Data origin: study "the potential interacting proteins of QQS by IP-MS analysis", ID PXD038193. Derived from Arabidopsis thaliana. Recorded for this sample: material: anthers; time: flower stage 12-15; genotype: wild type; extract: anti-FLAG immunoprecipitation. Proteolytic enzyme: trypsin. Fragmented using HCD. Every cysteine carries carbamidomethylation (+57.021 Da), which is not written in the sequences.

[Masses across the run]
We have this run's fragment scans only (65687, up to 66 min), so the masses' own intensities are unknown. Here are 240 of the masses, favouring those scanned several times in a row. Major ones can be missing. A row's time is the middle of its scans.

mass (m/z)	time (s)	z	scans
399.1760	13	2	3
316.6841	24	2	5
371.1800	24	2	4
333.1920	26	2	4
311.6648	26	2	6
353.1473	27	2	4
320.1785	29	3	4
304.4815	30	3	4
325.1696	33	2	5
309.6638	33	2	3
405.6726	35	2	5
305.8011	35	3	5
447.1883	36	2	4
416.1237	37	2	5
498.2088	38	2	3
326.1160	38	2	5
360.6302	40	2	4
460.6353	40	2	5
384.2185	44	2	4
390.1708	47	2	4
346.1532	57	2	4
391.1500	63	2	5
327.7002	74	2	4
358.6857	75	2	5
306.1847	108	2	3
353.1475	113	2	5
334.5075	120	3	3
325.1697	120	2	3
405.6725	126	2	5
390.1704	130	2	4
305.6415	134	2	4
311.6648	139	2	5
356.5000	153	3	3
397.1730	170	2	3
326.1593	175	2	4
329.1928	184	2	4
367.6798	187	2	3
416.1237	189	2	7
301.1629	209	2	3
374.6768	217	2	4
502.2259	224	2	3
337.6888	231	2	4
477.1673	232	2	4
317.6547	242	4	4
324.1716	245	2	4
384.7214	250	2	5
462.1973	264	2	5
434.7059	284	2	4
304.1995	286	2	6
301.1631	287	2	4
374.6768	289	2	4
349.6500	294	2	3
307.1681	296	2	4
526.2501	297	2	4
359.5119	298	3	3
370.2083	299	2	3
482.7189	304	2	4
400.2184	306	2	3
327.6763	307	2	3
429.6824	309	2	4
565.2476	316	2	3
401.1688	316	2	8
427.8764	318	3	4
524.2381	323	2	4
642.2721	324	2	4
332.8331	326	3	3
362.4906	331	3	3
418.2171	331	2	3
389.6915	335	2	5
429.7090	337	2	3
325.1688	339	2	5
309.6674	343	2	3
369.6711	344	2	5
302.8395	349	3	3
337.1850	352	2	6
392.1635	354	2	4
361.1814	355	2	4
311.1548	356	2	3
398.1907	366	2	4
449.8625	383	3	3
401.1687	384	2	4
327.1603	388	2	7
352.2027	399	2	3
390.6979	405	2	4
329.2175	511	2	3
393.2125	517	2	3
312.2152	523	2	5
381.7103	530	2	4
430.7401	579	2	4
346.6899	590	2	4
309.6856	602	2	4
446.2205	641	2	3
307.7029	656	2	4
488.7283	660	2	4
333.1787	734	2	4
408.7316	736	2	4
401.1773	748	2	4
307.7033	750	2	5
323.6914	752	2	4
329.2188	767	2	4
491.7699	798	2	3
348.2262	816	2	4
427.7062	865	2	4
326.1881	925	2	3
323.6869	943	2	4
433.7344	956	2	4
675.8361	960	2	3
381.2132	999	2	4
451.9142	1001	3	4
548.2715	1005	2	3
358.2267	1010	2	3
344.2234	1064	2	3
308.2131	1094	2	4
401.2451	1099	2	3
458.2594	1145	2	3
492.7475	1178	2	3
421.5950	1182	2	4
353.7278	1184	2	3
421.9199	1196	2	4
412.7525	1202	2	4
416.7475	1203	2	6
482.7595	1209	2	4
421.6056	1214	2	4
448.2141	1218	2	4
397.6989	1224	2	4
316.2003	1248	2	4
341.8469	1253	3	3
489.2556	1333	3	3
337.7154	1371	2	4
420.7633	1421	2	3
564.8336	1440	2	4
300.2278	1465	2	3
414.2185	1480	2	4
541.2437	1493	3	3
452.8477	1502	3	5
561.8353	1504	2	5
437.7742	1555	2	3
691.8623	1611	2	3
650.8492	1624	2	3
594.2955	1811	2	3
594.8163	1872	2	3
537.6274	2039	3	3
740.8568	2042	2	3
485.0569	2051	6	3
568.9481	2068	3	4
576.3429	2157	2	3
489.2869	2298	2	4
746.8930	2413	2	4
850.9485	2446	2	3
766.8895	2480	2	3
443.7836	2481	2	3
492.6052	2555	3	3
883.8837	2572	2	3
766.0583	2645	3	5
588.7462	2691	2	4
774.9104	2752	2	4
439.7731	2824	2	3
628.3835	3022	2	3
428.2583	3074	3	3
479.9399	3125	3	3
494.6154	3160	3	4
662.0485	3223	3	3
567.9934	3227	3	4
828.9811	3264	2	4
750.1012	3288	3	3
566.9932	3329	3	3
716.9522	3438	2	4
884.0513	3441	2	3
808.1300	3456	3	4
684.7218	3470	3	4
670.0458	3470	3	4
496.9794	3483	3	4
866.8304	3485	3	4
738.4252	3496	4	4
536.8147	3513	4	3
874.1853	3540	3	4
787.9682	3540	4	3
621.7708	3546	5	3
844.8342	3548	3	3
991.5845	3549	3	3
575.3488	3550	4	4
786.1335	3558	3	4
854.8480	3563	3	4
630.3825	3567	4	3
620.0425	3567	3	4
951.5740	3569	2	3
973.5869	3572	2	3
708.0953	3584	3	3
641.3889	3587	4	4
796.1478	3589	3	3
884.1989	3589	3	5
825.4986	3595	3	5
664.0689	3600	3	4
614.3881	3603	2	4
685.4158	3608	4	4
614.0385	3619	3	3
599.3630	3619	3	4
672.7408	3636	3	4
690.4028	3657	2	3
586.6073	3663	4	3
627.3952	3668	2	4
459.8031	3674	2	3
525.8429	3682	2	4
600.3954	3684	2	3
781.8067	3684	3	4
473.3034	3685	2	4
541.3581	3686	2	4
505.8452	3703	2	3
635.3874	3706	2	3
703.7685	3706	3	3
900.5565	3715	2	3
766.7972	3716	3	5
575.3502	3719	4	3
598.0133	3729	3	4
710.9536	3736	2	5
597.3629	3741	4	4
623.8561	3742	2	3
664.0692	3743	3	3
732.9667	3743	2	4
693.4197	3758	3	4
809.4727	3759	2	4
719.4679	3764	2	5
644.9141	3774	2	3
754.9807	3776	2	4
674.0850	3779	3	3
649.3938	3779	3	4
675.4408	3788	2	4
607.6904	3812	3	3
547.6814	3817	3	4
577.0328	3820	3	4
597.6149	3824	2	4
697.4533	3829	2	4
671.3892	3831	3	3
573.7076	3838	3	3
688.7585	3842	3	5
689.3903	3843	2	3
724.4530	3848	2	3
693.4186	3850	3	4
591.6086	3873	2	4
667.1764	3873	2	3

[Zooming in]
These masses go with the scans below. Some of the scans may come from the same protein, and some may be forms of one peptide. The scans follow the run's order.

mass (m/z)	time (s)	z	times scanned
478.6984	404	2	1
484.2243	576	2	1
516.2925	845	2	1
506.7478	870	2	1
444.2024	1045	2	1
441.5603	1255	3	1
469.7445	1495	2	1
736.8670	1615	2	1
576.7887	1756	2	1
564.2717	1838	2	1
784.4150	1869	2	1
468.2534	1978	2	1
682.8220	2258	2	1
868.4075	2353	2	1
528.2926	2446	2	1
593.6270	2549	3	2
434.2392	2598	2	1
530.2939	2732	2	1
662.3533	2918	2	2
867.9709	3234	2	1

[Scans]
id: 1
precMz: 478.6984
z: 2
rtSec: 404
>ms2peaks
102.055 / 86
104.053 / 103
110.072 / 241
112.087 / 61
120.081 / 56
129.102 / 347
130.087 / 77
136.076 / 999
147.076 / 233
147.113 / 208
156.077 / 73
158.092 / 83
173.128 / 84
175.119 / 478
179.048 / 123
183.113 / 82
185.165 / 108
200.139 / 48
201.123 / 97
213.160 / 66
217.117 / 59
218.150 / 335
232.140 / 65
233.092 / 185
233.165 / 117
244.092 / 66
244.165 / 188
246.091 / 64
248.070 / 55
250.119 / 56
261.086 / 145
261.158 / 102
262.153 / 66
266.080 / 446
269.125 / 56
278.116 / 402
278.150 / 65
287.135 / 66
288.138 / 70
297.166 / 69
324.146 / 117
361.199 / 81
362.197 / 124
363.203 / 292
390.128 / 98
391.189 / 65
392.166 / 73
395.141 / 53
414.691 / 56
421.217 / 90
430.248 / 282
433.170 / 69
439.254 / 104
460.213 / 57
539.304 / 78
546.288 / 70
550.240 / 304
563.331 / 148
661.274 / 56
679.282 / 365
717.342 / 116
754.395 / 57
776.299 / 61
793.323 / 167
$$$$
Explained peaks: 175.119 = y1 +R | 232.140 = y2 +G | 392.166 = y3 +C | 550.240 = y5 +AS | 679.282 = y6 +E | 793.323 = y7 +N | 278.116 = b2 +YN | 158.092 = y1-NH3 | 661.274 = y6-H2O | 776.299 = y7-NH3 | 261.086 = b2-NH3 | 390.128 = b3-NH3 | 250.119 = a2 | 102.055 = immonium E | 112.087 = immonium R-NH3 | 136.076 = immonium Y
Candidate: YNEASCGR
Conf.: 0.99

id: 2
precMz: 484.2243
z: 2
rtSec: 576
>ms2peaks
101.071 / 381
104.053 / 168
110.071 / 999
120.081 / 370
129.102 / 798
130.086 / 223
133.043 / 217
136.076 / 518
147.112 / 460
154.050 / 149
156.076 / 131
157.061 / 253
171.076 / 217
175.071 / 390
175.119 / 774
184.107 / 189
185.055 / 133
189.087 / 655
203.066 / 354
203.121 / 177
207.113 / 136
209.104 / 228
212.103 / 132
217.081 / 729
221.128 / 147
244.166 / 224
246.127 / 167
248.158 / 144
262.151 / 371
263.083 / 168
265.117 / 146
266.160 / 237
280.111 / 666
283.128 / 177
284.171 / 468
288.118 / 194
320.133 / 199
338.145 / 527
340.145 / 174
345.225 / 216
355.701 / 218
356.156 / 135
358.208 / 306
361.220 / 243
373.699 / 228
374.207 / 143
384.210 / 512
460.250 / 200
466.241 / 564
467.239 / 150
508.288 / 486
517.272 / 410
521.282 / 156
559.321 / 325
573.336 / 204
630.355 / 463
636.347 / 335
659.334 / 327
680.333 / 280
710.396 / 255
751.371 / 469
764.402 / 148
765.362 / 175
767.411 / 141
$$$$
Explained peaks: 175.119 = y1 +R | 345.225 = y3 +AV | 460.250 = y4 +D | 517.272 = y5 +G | 680.333 = y6 +Y | 751.371 = y7 +A | 217.081 = b2 +SE | 288.118 = b3 +A | 189.087 = a2 | 136.076 = immonium Y
Candidate: SEAYGDAVR
Conf.: 0.90

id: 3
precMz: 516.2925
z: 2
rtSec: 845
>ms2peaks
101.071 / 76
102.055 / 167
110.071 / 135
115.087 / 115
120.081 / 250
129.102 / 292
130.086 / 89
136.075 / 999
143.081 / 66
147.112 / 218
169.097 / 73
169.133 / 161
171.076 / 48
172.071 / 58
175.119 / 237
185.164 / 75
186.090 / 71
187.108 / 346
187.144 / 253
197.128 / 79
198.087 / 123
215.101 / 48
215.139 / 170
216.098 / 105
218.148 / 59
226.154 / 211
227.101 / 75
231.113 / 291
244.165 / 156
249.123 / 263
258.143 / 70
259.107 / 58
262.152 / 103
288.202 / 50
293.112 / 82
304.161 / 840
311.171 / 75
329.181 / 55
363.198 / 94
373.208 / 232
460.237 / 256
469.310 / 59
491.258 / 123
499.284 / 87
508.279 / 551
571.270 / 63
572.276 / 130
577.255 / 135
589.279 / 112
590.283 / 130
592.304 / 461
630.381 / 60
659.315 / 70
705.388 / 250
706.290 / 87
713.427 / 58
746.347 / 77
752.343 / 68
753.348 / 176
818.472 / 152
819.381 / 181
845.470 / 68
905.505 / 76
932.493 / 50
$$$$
Explained peaks: 147.112 = y1 +K | 218.148 = y2 +A | 630.381 = y6 | 845.470 = y8 +SQ | 932.493 = y9 +S | 187.108 = b2 +VS | 129.102 = y1-H2O | 130.086 = y1-NH3 | 329.181 = y3-H2O | 169.097 = b2-H2O | 101.071 = immonium Q | 102.055 = immonium E
Candidate: VSSQAVLEAK
Conf.: 0.90
Probable second peptide in the scan: EFYESPEK, charge 2, m/z 514.73; its peaks: 373.208 = y3 | 460.237 = y4 | 589.279 = y5 | 752.343 = y6

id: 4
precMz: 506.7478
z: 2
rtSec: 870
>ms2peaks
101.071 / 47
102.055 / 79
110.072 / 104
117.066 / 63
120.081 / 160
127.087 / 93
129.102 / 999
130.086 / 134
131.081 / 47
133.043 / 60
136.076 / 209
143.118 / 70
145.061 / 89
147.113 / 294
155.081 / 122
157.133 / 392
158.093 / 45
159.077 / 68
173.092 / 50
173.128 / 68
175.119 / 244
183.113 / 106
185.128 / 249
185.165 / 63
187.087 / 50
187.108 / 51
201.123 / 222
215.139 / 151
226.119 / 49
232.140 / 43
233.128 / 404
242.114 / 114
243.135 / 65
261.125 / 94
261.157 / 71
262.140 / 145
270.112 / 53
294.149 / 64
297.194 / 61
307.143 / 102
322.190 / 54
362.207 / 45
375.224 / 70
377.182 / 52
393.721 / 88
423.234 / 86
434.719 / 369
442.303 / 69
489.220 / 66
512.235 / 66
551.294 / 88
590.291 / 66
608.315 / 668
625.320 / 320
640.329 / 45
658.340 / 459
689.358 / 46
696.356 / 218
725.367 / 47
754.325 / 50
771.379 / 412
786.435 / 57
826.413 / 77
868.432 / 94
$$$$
Explained peaks: 175.119 = y1 +R | 322.190 = y2 +F | 423.234 = y3 +T | 551.294 = y4 +Q | 608.315 = y5 +G | 771.379 = y6 +Y | 868.432 = y7 +P | 434.719 = y7 2+ | 145.061 = b2 +SG | 242.114 = b3 +P | 158.093 = y1-NH3 | 117.066 = a2 | 377.182 = int QTF | 101.071 = immonium Q | 120.081 = immonium F | 136.076 = immonium Y
Candidate: SGPYGQTFR
Conf.: 0.99

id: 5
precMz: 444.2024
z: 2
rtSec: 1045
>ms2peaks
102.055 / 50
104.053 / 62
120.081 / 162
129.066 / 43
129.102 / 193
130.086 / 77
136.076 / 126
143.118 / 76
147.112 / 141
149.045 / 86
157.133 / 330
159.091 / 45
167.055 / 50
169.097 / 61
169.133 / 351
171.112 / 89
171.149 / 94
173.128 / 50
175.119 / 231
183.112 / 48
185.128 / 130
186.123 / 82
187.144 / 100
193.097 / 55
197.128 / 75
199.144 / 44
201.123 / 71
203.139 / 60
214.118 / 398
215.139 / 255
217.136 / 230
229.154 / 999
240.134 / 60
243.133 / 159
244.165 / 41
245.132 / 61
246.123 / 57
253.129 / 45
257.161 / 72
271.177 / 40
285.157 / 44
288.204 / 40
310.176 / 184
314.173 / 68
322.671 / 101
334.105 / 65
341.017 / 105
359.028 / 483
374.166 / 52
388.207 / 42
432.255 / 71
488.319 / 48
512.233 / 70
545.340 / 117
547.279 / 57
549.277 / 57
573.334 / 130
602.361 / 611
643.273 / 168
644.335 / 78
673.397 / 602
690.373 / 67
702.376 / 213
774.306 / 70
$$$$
Explained peaks: 147.112 = y1 +K | 310.176 = y2 +Y | 512.233 = y4 +SD | 643.273 = y5 +M | 774.306 = y6 +M | 245.132 = b2 +LM | 129.102 = y1-H2O | 130.086 = y1-NH3 | 217.136 = a2 | 104.053 = immonium M | 136.076 = immonium Y
Candidate: LMMSDYK
Conf.: 0.90

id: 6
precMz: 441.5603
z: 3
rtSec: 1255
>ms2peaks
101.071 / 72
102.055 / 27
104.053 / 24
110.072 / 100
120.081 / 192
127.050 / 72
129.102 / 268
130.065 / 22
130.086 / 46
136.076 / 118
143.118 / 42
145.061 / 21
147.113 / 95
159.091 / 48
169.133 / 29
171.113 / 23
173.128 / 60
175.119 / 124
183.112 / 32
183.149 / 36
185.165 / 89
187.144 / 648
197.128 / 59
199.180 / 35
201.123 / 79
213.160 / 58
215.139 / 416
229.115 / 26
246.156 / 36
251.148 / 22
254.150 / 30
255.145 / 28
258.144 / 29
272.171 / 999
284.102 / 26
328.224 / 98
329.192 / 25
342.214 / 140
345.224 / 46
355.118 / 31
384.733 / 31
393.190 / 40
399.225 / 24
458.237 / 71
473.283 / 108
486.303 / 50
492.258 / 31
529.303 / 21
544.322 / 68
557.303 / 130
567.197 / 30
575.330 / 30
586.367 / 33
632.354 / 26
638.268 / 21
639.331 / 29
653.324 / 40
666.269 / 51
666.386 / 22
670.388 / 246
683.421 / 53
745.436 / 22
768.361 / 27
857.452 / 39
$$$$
Explained peaks: 175.119 = y1 +R | 246.156 = y2 +A | 345.224 = y3 +V | 473.283 = y4 +Q | 544.322 = y5 +A | 355.118 = b3 +CGH | 567.197 = b5 +PD | 284.102 = b5 2+ | 666.269 = b6 +V | 638.268 = a6 | 101.071 = immonium Q | 110.072 = immonium H
Candidate: CGHPDVLAQVAR
Conf.: 0.90

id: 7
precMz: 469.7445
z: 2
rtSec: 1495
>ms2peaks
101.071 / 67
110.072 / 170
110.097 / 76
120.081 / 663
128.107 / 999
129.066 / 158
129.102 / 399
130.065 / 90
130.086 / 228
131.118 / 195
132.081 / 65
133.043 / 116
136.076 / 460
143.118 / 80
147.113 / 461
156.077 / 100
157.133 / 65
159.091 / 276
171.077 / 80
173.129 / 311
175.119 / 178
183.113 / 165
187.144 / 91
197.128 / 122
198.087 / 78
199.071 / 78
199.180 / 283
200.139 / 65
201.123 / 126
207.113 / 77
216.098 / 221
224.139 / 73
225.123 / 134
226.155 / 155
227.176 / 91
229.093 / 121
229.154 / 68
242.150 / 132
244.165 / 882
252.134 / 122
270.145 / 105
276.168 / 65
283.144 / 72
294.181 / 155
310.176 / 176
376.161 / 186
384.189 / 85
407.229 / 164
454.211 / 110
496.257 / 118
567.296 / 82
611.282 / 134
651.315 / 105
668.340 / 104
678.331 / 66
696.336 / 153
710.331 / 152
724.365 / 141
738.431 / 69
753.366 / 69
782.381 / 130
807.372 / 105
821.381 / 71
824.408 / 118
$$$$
Explained peaks: 147.113 = y1 +K | 294.181 = y2 +F | 454.211 = y3 +C | 567.296 = y4 +L | 696.336 = y5 +E | 242.150 = b2 +LQ | 129.102 = y1-H2O | 130.086 = y1-NH3 | 276.168 = y2-H2O | 678.331 = y5-H2O | 807.372 = y6-NH3 | 224.139 = b2-H2O | 225.123 = b2-NH3 | 101.071 = immonium Q | 120.081 = immonium F | 133.043 = immonium C(cam)
Candidate: LQELCFK via the M+1 peak
Conf.: 0.99

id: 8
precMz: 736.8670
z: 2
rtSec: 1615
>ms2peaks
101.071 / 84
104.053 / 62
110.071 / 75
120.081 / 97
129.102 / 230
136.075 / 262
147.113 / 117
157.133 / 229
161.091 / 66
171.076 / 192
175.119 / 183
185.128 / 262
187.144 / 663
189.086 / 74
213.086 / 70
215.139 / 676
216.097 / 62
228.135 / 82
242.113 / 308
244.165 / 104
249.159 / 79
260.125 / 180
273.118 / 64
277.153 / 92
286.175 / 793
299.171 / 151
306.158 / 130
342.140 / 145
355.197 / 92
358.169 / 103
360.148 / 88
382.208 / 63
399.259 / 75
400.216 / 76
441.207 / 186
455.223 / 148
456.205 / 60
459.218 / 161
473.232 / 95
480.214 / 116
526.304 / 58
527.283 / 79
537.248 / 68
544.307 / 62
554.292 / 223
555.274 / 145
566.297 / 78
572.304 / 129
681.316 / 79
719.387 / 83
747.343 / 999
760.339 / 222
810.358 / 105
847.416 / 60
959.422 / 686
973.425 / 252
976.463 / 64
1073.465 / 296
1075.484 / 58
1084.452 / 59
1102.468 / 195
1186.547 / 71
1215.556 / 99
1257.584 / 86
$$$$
Explained peaks: 175.119 = y1 +R | 306.158 = y2 +M | 747.343 = y6 | 959.422 = y8 +PD | 480.214 = y8 2+ | 1073.465 = y9 +N | 1186.547 = y10 +L | 1257.584 = y11 +A | 215.139 = b2 +TI | 286.175 = b3 +A | 399.259 = b4 +L | 187.144 = a2 | 157.133 = int IA-CO | 185.128 = int IA | 213.086 = int PD | 216.097 = int NT | 228.135 = int LN | 299.171 = int ALN | 104.053 = immonium M
Candidate: TIALNPDPNTEMR via the M+1 peak
Conf.: 0.99

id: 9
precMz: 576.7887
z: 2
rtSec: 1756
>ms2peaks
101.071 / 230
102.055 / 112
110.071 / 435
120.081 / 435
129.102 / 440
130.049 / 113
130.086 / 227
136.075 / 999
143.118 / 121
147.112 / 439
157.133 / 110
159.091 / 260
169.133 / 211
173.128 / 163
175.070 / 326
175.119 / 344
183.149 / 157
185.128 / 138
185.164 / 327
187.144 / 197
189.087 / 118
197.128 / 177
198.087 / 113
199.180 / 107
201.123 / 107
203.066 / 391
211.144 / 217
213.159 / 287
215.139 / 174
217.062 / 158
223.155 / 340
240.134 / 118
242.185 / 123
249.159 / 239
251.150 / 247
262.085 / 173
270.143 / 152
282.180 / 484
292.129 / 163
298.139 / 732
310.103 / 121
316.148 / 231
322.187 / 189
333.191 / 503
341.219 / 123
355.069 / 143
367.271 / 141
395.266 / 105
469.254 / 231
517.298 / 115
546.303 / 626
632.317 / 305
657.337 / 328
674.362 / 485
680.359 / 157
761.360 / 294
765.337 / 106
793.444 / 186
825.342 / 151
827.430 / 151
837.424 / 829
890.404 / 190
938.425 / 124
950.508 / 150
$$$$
Explained peaks: 147.112 = y1 +K | 333.191 = y2 +W | 546.303 = y5 +GGV | 674.362 = y6 +Q | 837.424 = y7 +Y | 950.508 = y8 +L | 203.066 = b2 +DS | 316.148 = b3 +L | 129.102 = y1-H2O | 130.086 = y1-NH3 | 657.337 = y6-NH3 | 298.139 = b3-H2O | 175.070 = a2 | 101.071 = immonium Q | 136.075 = immonium Y | 159.091 = immonium W
Candidate: DSLYQGGVWK
Conf.: 0.99
Probable second peptide in the scan: M[Oxidation]NEEYFFR, charge 2, m/z 576.24; its peaks: 175.119 = y1 | 262.085 = b2 | 322.187 = y2 | 469.254 = y3 | 632.317 = y4 | 761.360 = y5 | 890.404 = y6

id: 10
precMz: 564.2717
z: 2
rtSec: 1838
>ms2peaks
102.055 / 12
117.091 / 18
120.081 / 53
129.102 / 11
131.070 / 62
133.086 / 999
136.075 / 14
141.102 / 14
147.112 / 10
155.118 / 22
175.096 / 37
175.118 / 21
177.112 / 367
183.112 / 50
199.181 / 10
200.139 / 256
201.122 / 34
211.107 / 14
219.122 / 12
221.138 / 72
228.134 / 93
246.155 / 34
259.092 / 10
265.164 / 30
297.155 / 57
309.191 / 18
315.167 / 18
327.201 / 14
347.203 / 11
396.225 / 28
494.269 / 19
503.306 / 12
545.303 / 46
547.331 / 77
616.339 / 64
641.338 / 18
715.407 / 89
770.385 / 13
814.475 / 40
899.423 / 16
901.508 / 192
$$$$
Explained peaks: 175.118 = y1 +R | 347.203 = y3 +AT | 494.269 = y4 +F | 641.338 = y5 +F | 770.385 = y6 +E | 899.423 = y7 +E | 211.107 = b2-H2O | 102.055 = a1 | 201.122 = a2 | 120.081 = immonium F
Candidate: EVEEFFATR
Conf.: 0.90
Probable second peptide in the scan: NISVVAGIEAR, charge 2, m/z 564.82; its peaks: 228.134 = b2 | 246.155 = y2 | 315.167 = b3 | 545.303 = y5 | 616.339 = y6 | 715.407 = y7 | 814.475 = y8 | 901.508 = y9

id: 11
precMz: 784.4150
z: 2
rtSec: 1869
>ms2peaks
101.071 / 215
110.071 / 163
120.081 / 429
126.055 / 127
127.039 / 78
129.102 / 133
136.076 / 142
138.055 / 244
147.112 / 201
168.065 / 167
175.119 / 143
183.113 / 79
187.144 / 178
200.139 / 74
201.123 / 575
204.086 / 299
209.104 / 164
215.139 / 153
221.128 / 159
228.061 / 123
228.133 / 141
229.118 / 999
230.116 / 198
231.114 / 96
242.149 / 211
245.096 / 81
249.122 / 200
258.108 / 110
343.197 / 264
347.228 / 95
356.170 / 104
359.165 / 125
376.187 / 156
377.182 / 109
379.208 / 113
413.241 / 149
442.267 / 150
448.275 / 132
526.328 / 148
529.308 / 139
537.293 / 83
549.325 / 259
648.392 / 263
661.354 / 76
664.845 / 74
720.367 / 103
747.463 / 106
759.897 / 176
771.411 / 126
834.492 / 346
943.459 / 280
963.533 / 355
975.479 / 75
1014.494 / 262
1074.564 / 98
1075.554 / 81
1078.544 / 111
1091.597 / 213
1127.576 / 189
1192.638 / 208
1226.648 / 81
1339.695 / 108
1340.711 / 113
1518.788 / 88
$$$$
Explained peaks: 147.112 = y1 +K | 347.228 = y3 +TV | 448.275 = y4 +T | 549.325 = y5 +T | 648.392 = y6 +V | 747.463 = y7 +V | 834.492 = y8 +S | 963.533 = y9 +E | 1091.597 = y10 +Q | 1192.638 = y11 +T | 1339.695 = y12 +F | 229.118 = b2 +VE | 376.187 = b3 +F | 129.102 = y1-H2O | 1074.564 = y10-NH3 | 537.293 = y10-H2O 2+ | 661.354 = y12-H2O 2+ | 201.123 = a2 | 221.128 = int FT-CO | 231.114 = int FT-H2O | 249.122 = int FT | 258.108 = int QE | 377.182 = int FTQ | 101.071 = immonium Q | 120.081 = immonium F
Candidate: VEFTQESVVTTTVK
Conf.: 0.99
Probable second peptide in the scan: TIQVLAGDGNAPGSIR, charge 2, m/z 784.92; its peaks: 175.119 = y1 | 215.139 = b2 | 343.197 = b3 | 442.267 = b4 | 529.308 = y5 | 771.411 = y8 | 943.459 = y10 | 1014.494 = y11 | 1127.576 = y12 | 1226.648 = y13

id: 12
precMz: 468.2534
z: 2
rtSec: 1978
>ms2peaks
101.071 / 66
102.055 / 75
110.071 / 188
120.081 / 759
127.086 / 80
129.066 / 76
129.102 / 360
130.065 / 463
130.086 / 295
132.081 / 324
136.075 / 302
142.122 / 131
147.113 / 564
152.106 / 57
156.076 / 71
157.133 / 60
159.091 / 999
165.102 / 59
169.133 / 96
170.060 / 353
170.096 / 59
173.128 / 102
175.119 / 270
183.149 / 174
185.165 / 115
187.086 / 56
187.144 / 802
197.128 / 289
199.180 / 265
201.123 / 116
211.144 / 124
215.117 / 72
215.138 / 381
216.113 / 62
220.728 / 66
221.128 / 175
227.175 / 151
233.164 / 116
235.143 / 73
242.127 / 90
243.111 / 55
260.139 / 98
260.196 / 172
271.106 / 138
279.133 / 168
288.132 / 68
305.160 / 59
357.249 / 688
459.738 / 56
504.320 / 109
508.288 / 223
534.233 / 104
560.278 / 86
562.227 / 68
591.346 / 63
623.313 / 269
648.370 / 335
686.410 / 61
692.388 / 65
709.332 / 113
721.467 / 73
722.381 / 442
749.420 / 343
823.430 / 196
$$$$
Explained peaks: 147.113 = y1 +K | 260.196 = y2 +L | 357.249 = y3 +P | 504.320 = y4 +F | 591.346 = y5 +S | 648.370 = y6 +G | 749.420 = y7 +T | 288.132 = b2 +WT | 129.102 = y1-H2O | 130.086 = y1-NH3 | 260.139 = a2 | 459.738 = parent-NH3 2+ | 120.081 = immonium F | 159.091 = immonium W
Candidate: WTGSFPLK
Conf.: 0.99

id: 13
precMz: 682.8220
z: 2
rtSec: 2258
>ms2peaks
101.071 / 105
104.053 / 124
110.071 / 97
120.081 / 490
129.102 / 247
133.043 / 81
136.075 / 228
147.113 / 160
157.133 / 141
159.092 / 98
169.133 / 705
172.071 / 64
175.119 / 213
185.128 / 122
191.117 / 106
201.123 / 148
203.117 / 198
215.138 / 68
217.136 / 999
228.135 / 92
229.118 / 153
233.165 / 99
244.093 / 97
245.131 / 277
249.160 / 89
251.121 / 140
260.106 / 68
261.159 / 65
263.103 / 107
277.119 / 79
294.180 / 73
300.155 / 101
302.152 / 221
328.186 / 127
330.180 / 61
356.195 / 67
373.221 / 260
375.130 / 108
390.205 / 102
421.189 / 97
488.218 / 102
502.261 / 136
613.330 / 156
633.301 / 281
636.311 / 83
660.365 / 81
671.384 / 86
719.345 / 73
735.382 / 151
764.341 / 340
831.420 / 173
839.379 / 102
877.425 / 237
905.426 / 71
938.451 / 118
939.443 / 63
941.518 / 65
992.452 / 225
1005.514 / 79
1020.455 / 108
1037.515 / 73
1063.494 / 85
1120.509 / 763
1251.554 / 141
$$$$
Explained peaks: 175.119 = y1 +R | 373.221 = y3 +PT | 502.261 = y4 +E | 633.301 = y5 +M | 764.341 = y6 +M | 877.425 = y7 +L | 992.452 = y8 +D | 1063.494 = y9 +A | 1120.509 = y10 +G | 1251.554 = y11 +M | 245.131 = b2 +IM | 302.152 = b3 +G | 488.218 = b5 +AD | 356.195 = y3-NH3 | 217.136 = a2 | 201.123 = int DL-CO | 229.118 = int DL | 244.093 = int GAD | 260.106 = int MGA | 300.155 = int ADL | 375.130 = int MGAD | 104.053 = immonium M
Candidate: IMGADLMMEPTR
Conf.: 0.99

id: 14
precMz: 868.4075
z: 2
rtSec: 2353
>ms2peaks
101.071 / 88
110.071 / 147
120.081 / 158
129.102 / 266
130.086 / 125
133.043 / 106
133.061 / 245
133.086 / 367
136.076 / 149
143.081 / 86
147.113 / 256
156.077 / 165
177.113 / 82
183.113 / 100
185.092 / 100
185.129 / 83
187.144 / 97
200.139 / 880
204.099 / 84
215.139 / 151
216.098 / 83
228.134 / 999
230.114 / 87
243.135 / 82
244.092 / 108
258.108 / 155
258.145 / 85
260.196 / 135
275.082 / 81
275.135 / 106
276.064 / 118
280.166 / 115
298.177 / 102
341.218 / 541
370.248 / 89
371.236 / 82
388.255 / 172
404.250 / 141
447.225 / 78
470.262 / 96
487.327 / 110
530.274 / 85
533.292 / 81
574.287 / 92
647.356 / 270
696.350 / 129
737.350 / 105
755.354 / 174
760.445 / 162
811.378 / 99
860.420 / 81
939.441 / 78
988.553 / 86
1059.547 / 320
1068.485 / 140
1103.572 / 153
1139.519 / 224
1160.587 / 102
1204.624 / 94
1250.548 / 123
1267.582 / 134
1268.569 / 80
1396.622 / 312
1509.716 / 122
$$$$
Explained peaks: -
Candidate: none found

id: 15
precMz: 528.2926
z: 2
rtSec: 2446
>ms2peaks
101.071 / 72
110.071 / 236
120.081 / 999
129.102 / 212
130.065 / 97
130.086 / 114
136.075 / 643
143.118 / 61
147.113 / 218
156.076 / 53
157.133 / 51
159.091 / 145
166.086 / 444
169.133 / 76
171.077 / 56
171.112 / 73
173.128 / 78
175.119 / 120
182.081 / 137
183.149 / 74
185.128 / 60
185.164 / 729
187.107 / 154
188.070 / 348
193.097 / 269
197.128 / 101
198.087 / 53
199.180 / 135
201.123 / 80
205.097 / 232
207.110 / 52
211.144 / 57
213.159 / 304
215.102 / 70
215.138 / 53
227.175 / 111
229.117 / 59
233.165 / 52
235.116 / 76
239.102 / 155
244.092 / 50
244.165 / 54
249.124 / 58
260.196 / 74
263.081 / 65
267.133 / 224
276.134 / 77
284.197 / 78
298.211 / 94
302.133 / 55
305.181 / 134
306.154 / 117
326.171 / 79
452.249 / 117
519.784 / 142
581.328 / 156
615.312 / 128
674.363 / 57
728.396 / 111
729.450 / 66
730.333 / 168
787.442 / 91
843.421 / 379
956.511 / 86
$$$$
Explained peaks: 147.113 = y1 +K | 305.181 = y3 +GT | 452.249 = y4 +F | 615.312 = y5 +Y | 730.333 = y6 +D | 843.421 = y7 +L | 956.511 = y8 +L | 213.159 = b2 +VL | 129.102 = y1-H2O | 130.086 = y1-NH3 | 185.164 = a2 | 519.784 = parent-NH3 2+ | 199.180 = int LL-CO | 201.123 = int LD-CO | 205.097 = int FG | 227.175 = int LL | 229.117 = int LD | 120.081 = immonium F | 136.075 = immonium Y
Candidate: VLLDYFGTK
Conf.: 0.99

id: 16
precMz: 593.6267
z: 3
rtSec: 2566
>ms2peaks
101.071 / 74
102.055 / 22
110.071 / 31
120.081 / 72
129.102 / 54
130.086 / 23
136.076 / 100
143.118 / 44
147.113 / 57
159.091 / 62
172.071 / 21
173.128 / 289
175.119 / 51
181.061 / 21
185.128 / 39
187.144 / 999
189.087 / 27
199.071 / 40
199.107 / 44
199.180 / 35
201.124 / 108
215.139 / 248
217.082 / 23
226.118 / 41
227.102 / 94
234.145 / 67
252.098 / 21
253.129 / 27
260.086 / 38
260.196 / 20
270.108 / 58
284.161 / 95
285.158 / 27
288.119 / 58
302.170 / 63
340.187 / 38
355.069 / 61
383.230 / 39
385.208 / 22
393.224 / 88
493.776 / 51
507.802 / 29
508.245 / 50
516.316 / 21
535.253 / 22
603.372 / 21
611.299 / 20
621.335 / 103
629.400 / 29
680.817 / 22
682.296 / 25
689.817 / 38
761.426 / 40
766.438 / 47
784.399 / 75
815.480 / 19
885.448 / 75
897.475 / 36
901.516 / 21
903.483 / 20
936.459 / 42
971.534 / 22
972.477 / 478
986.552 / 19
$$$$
Explained peaks: 147.113 = y1 +K | 234.145 = y2 +S | 535.253 = y4 +WD | 682.296 = y5 +M[Oxidation] | 689.817 = y11 2+ | 201.124 = b2 +SL | 302.170 = b3 +T | 129.102 = y1-H2O | 130.086 = y1-NH3 | 680.817 = y11-H2O 2+ | 284.161 = b3-H2O | 383.230 = b4-H2O | 173.128 = a2 | 101.071 = immonium Q | 102.055 = immonium E | 159.091 = immonium W
Candidate: SLTVPELTQQM[Oxidation]WDSK
Conf.: 0.99
Probable second peptide in the scan: TISTYIDAFR, charge 2, m/z 593.81; its peaks: 175.119 = y1 | 215.139 = b2 | 393.224 = y3 | 621.335 = y5 | 784.399 = y6 | 885.448 = y7 | 972.477 = y8

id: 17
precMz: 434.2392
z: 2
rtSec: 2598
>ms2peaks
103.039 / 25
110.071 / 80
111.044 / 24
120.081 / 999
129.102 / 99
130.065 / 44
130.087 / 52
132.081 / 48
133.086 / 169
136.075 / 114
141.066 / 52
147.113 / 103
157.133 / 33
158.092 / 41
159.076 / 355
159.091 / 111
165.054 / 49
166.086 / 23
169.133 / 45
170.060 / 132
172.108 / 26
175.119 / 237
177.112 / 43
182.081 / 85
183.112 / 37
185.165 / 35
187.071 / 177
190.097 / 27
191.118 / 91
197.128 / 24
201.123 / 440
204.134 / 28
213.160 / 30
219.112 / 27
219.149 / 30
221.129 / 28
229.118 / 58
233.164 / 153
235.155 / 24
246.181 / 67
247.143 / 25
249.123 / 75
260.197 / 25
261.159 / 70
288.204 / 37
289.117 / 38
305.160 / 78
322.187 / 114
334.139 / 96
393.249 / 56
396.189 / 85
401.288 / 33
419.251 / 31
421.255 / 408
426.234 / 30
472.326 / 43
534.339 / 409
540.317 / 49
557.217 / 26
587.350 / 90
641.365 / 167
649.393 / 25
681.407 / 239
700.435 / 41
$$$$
Explained peaks: -
Candidate: no reliable match

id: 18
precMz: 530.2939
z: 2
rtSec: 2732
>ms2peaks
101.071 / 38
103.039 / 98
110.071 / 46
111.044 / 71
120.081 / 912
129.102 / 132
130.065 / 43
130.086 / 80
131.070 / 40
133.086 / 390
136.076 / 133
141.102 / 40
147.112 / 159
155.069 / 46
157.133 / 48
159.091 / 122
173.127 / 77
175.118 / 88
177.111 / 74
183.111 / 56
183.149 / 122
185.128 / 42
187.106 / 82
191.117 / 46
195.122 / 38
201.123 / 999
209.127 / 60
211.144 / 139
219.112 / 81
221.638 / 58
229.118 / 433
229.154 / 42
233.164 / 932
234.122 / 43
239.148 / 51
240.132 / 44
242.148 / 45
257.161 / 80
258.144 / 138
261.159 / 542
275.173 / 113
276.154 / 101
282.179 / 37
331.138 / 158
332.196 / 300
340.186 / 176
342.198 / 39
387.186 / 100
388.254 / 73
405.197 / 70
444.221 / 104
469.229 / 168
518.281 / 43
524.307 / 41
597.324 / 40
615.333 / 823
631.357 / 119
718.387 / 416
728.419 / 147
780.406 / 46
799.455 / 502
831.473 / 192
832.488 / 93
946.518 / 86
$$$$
Explained peaks: 147.112 = y1 +K | 275.173 = y2 +Q | 388.254 = y3 +I | 631.357 = y5 +GW | 718.387 = y6 +S | 831.473 = y7 +I | 229.118 = b2 +DL | 342.198 = b3 +I | 129.102 = y1-H2O | 130.086 = y1-NH3 | 257.161 = y2-H2O | 258.144 = y2-NH3 | 201.123 = a2 | 331.138 = int SGW | 444.221 = int ISGW | 101.071 = immonium Q | 159.091 = immonium W
Candidate: DLISGWIQK
Conf.: 0.99
Probable second peptide in the scan: LFALPLEEK, charge 2, m/z 530.31; its peaks: 261.159 = b2 | 276.154 = y2 | 332.196 = b3 | 405.197 = y3 | 518.281 = y4 | 615.333 = y5 | 728.419 = y6 | 799.455 = y7 | 946.518 = y8

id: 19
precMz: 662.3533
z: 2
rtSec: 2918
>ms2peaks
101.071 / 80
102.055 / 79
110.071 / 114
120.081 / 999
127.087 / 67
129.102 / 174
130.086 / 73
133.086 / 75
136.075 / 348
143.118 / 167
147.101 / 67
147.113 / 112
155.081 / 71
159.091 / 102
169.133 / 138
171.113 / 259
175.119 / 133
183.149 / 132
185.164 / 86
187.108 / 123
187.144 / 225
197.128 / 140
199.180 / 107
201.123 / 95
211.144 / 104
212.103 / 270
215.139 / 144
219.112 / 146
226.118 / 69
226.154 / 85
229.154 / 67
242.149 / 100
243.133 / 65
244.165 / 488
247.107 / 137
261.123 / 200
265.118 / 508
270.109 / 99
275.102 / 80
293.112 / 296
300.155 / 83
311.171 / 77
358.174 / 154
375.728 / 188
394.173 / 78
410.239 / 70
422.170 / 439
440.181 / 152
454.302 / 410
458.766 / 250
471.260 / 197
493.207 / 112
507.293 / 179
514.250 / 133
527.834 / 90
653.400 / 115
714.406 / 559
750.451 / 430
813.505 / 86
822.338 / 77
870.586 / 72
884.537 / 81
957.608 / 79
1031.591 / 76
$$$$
Explained peaks: 147.113 = y1 +K | 244.165 = y2 +P | 454.302 = y4 +PL | 1031.591 = y9 | 293.112 = b2 +EY | 440.181 = b3 +F | 129.102 = y1-H2O | 130.086 = y1-NH3 | 226.154 = y2-H2O | 275.102 = b2-H2O | 422.170 = b3-H2O | 493.207 = b4-H2O | 102.055 = a1 | 265.118 = a2 | 143.118 = int AV-CO | 169.133 = int VP-CO | 171.113 = int AV | 183.149 = int PL-CO | 197.128 = int VP | 211.144 = int PL | 219.112 = int FA | 261.123 = int PY | 358.174 = int PYP | 471.260 = int PYPL | 120.081 = immonium F | 136.075 = immonium Y
Candidate: EYFAVPYPLPK
Conf.: 0.99

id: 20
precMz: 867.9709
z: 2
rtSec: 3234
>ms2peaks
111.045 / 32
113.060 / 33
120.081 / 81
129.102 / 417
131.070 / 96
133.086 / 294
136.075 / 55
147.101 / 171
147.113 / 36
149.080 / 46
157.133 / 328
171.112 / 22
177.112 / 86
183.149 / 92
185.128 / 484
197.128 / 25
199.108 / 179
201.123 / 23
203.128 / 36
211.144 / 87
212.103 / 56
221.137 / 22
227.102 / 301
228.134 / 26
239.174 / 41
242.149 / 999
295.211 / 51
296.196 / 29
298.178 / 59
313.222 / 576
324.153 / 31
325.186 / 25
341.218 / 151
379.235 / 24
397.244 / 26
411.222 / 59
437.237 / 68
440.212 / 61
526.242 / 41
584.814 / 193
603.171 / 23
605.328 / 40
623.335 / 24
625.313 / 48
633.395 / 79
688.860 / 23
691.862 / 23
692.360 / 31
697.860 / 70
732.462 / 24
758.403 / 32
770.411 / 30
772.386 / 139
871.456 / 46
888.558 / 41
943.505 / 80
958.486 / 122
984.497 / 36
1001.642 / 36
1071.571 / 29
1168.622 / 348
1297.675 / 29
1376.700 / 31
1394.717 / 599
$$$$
Explained peaks: -
Candidate: unknown

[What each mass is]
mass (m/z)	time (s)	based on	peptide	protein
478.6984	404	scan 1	YNEASCGR	TUBB3 (or a close relative)
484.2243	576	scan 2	SEAYGDAVR	VPS51
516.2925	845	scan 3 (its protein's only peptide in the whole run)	VSSQAVLEAK	At2g40090 (rests on one peptide)
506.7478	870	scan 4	SGPYGQTFR	TUBB3
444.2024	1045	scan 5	LMMSDYK	UBC6 (or a close relative)
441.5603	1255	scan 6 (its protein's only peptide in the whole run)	CGHPDVLAQVAR	KINUA (or a close relative) (rests on one peptide)
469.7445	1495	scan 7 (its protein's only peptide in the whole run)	LQELCFK via the M+1 peak	At2g40090 (rests on one peptide)
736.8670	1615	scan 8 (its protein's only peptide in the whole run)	TIALNPDPNTEMR via the M+1 peak	CHAT (rests on one peptide)
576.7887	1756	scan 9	DSLYQGGVWK	UBC6 (or a close relative)
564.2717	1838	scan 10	EVEEFFATR	APM1
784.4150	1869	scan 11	VEFTQESVVTTTVK	VPS51
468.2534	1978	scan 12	WTGSFPLK	ECT2 (or a close relative)
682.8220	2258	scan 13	IMGADLMMEPTR	DIR6
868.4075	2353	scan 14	not assigned	-
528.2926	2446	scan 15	VLLDYFGTK	FLA1
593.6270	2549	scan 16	SLTVPELTQQM[Oxidation]WDSK	TUBB3 (or a close relative)
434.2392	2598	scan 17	not assigned	-
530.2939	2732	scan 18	DLISGWIQK	VPS51
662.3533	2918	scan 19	EYFAVPYPLPK	APM1
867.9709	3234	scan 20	not assigned	-

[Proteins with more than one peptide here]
- Scans 1, 4 and 16: 3 peptides of Tubulin beta-3 chain (TUBB3, Q9ASR0). These scans cover residues 51-58, 78-86 and 283-297 of its 450 residues. 2 of the peptides could also come from a close relative.
- Scans 2, 11 and 18: 3 peptides of Vacuolar protein sorting-associated protein 51 homolog (VPS51, Q0WQ75). These scans cover residues 173-181, 454-462 and 676-689 of its 780 residues.
- Scans 3 and 7: 2 peptides of Putative ABC1 protein At2g40090 (At2g40090, O04212). These scans cover residues 92-98 and 487-496 of its 538 residues.
- Scans 5 and 9: 2 peptides of Ubiquitin-conjugating enzyme E2 6 (UBC6, P42750). These scans cover residues 15-21 and 41-50 of its 183 residues. Each could also come from a close relative.
- Scans 10 and 19: 2 peptides of Aminopeptidase M1 (APM1, Q8VZH2). These scans cover residues 249-259 and 829-837 of its 879 residues.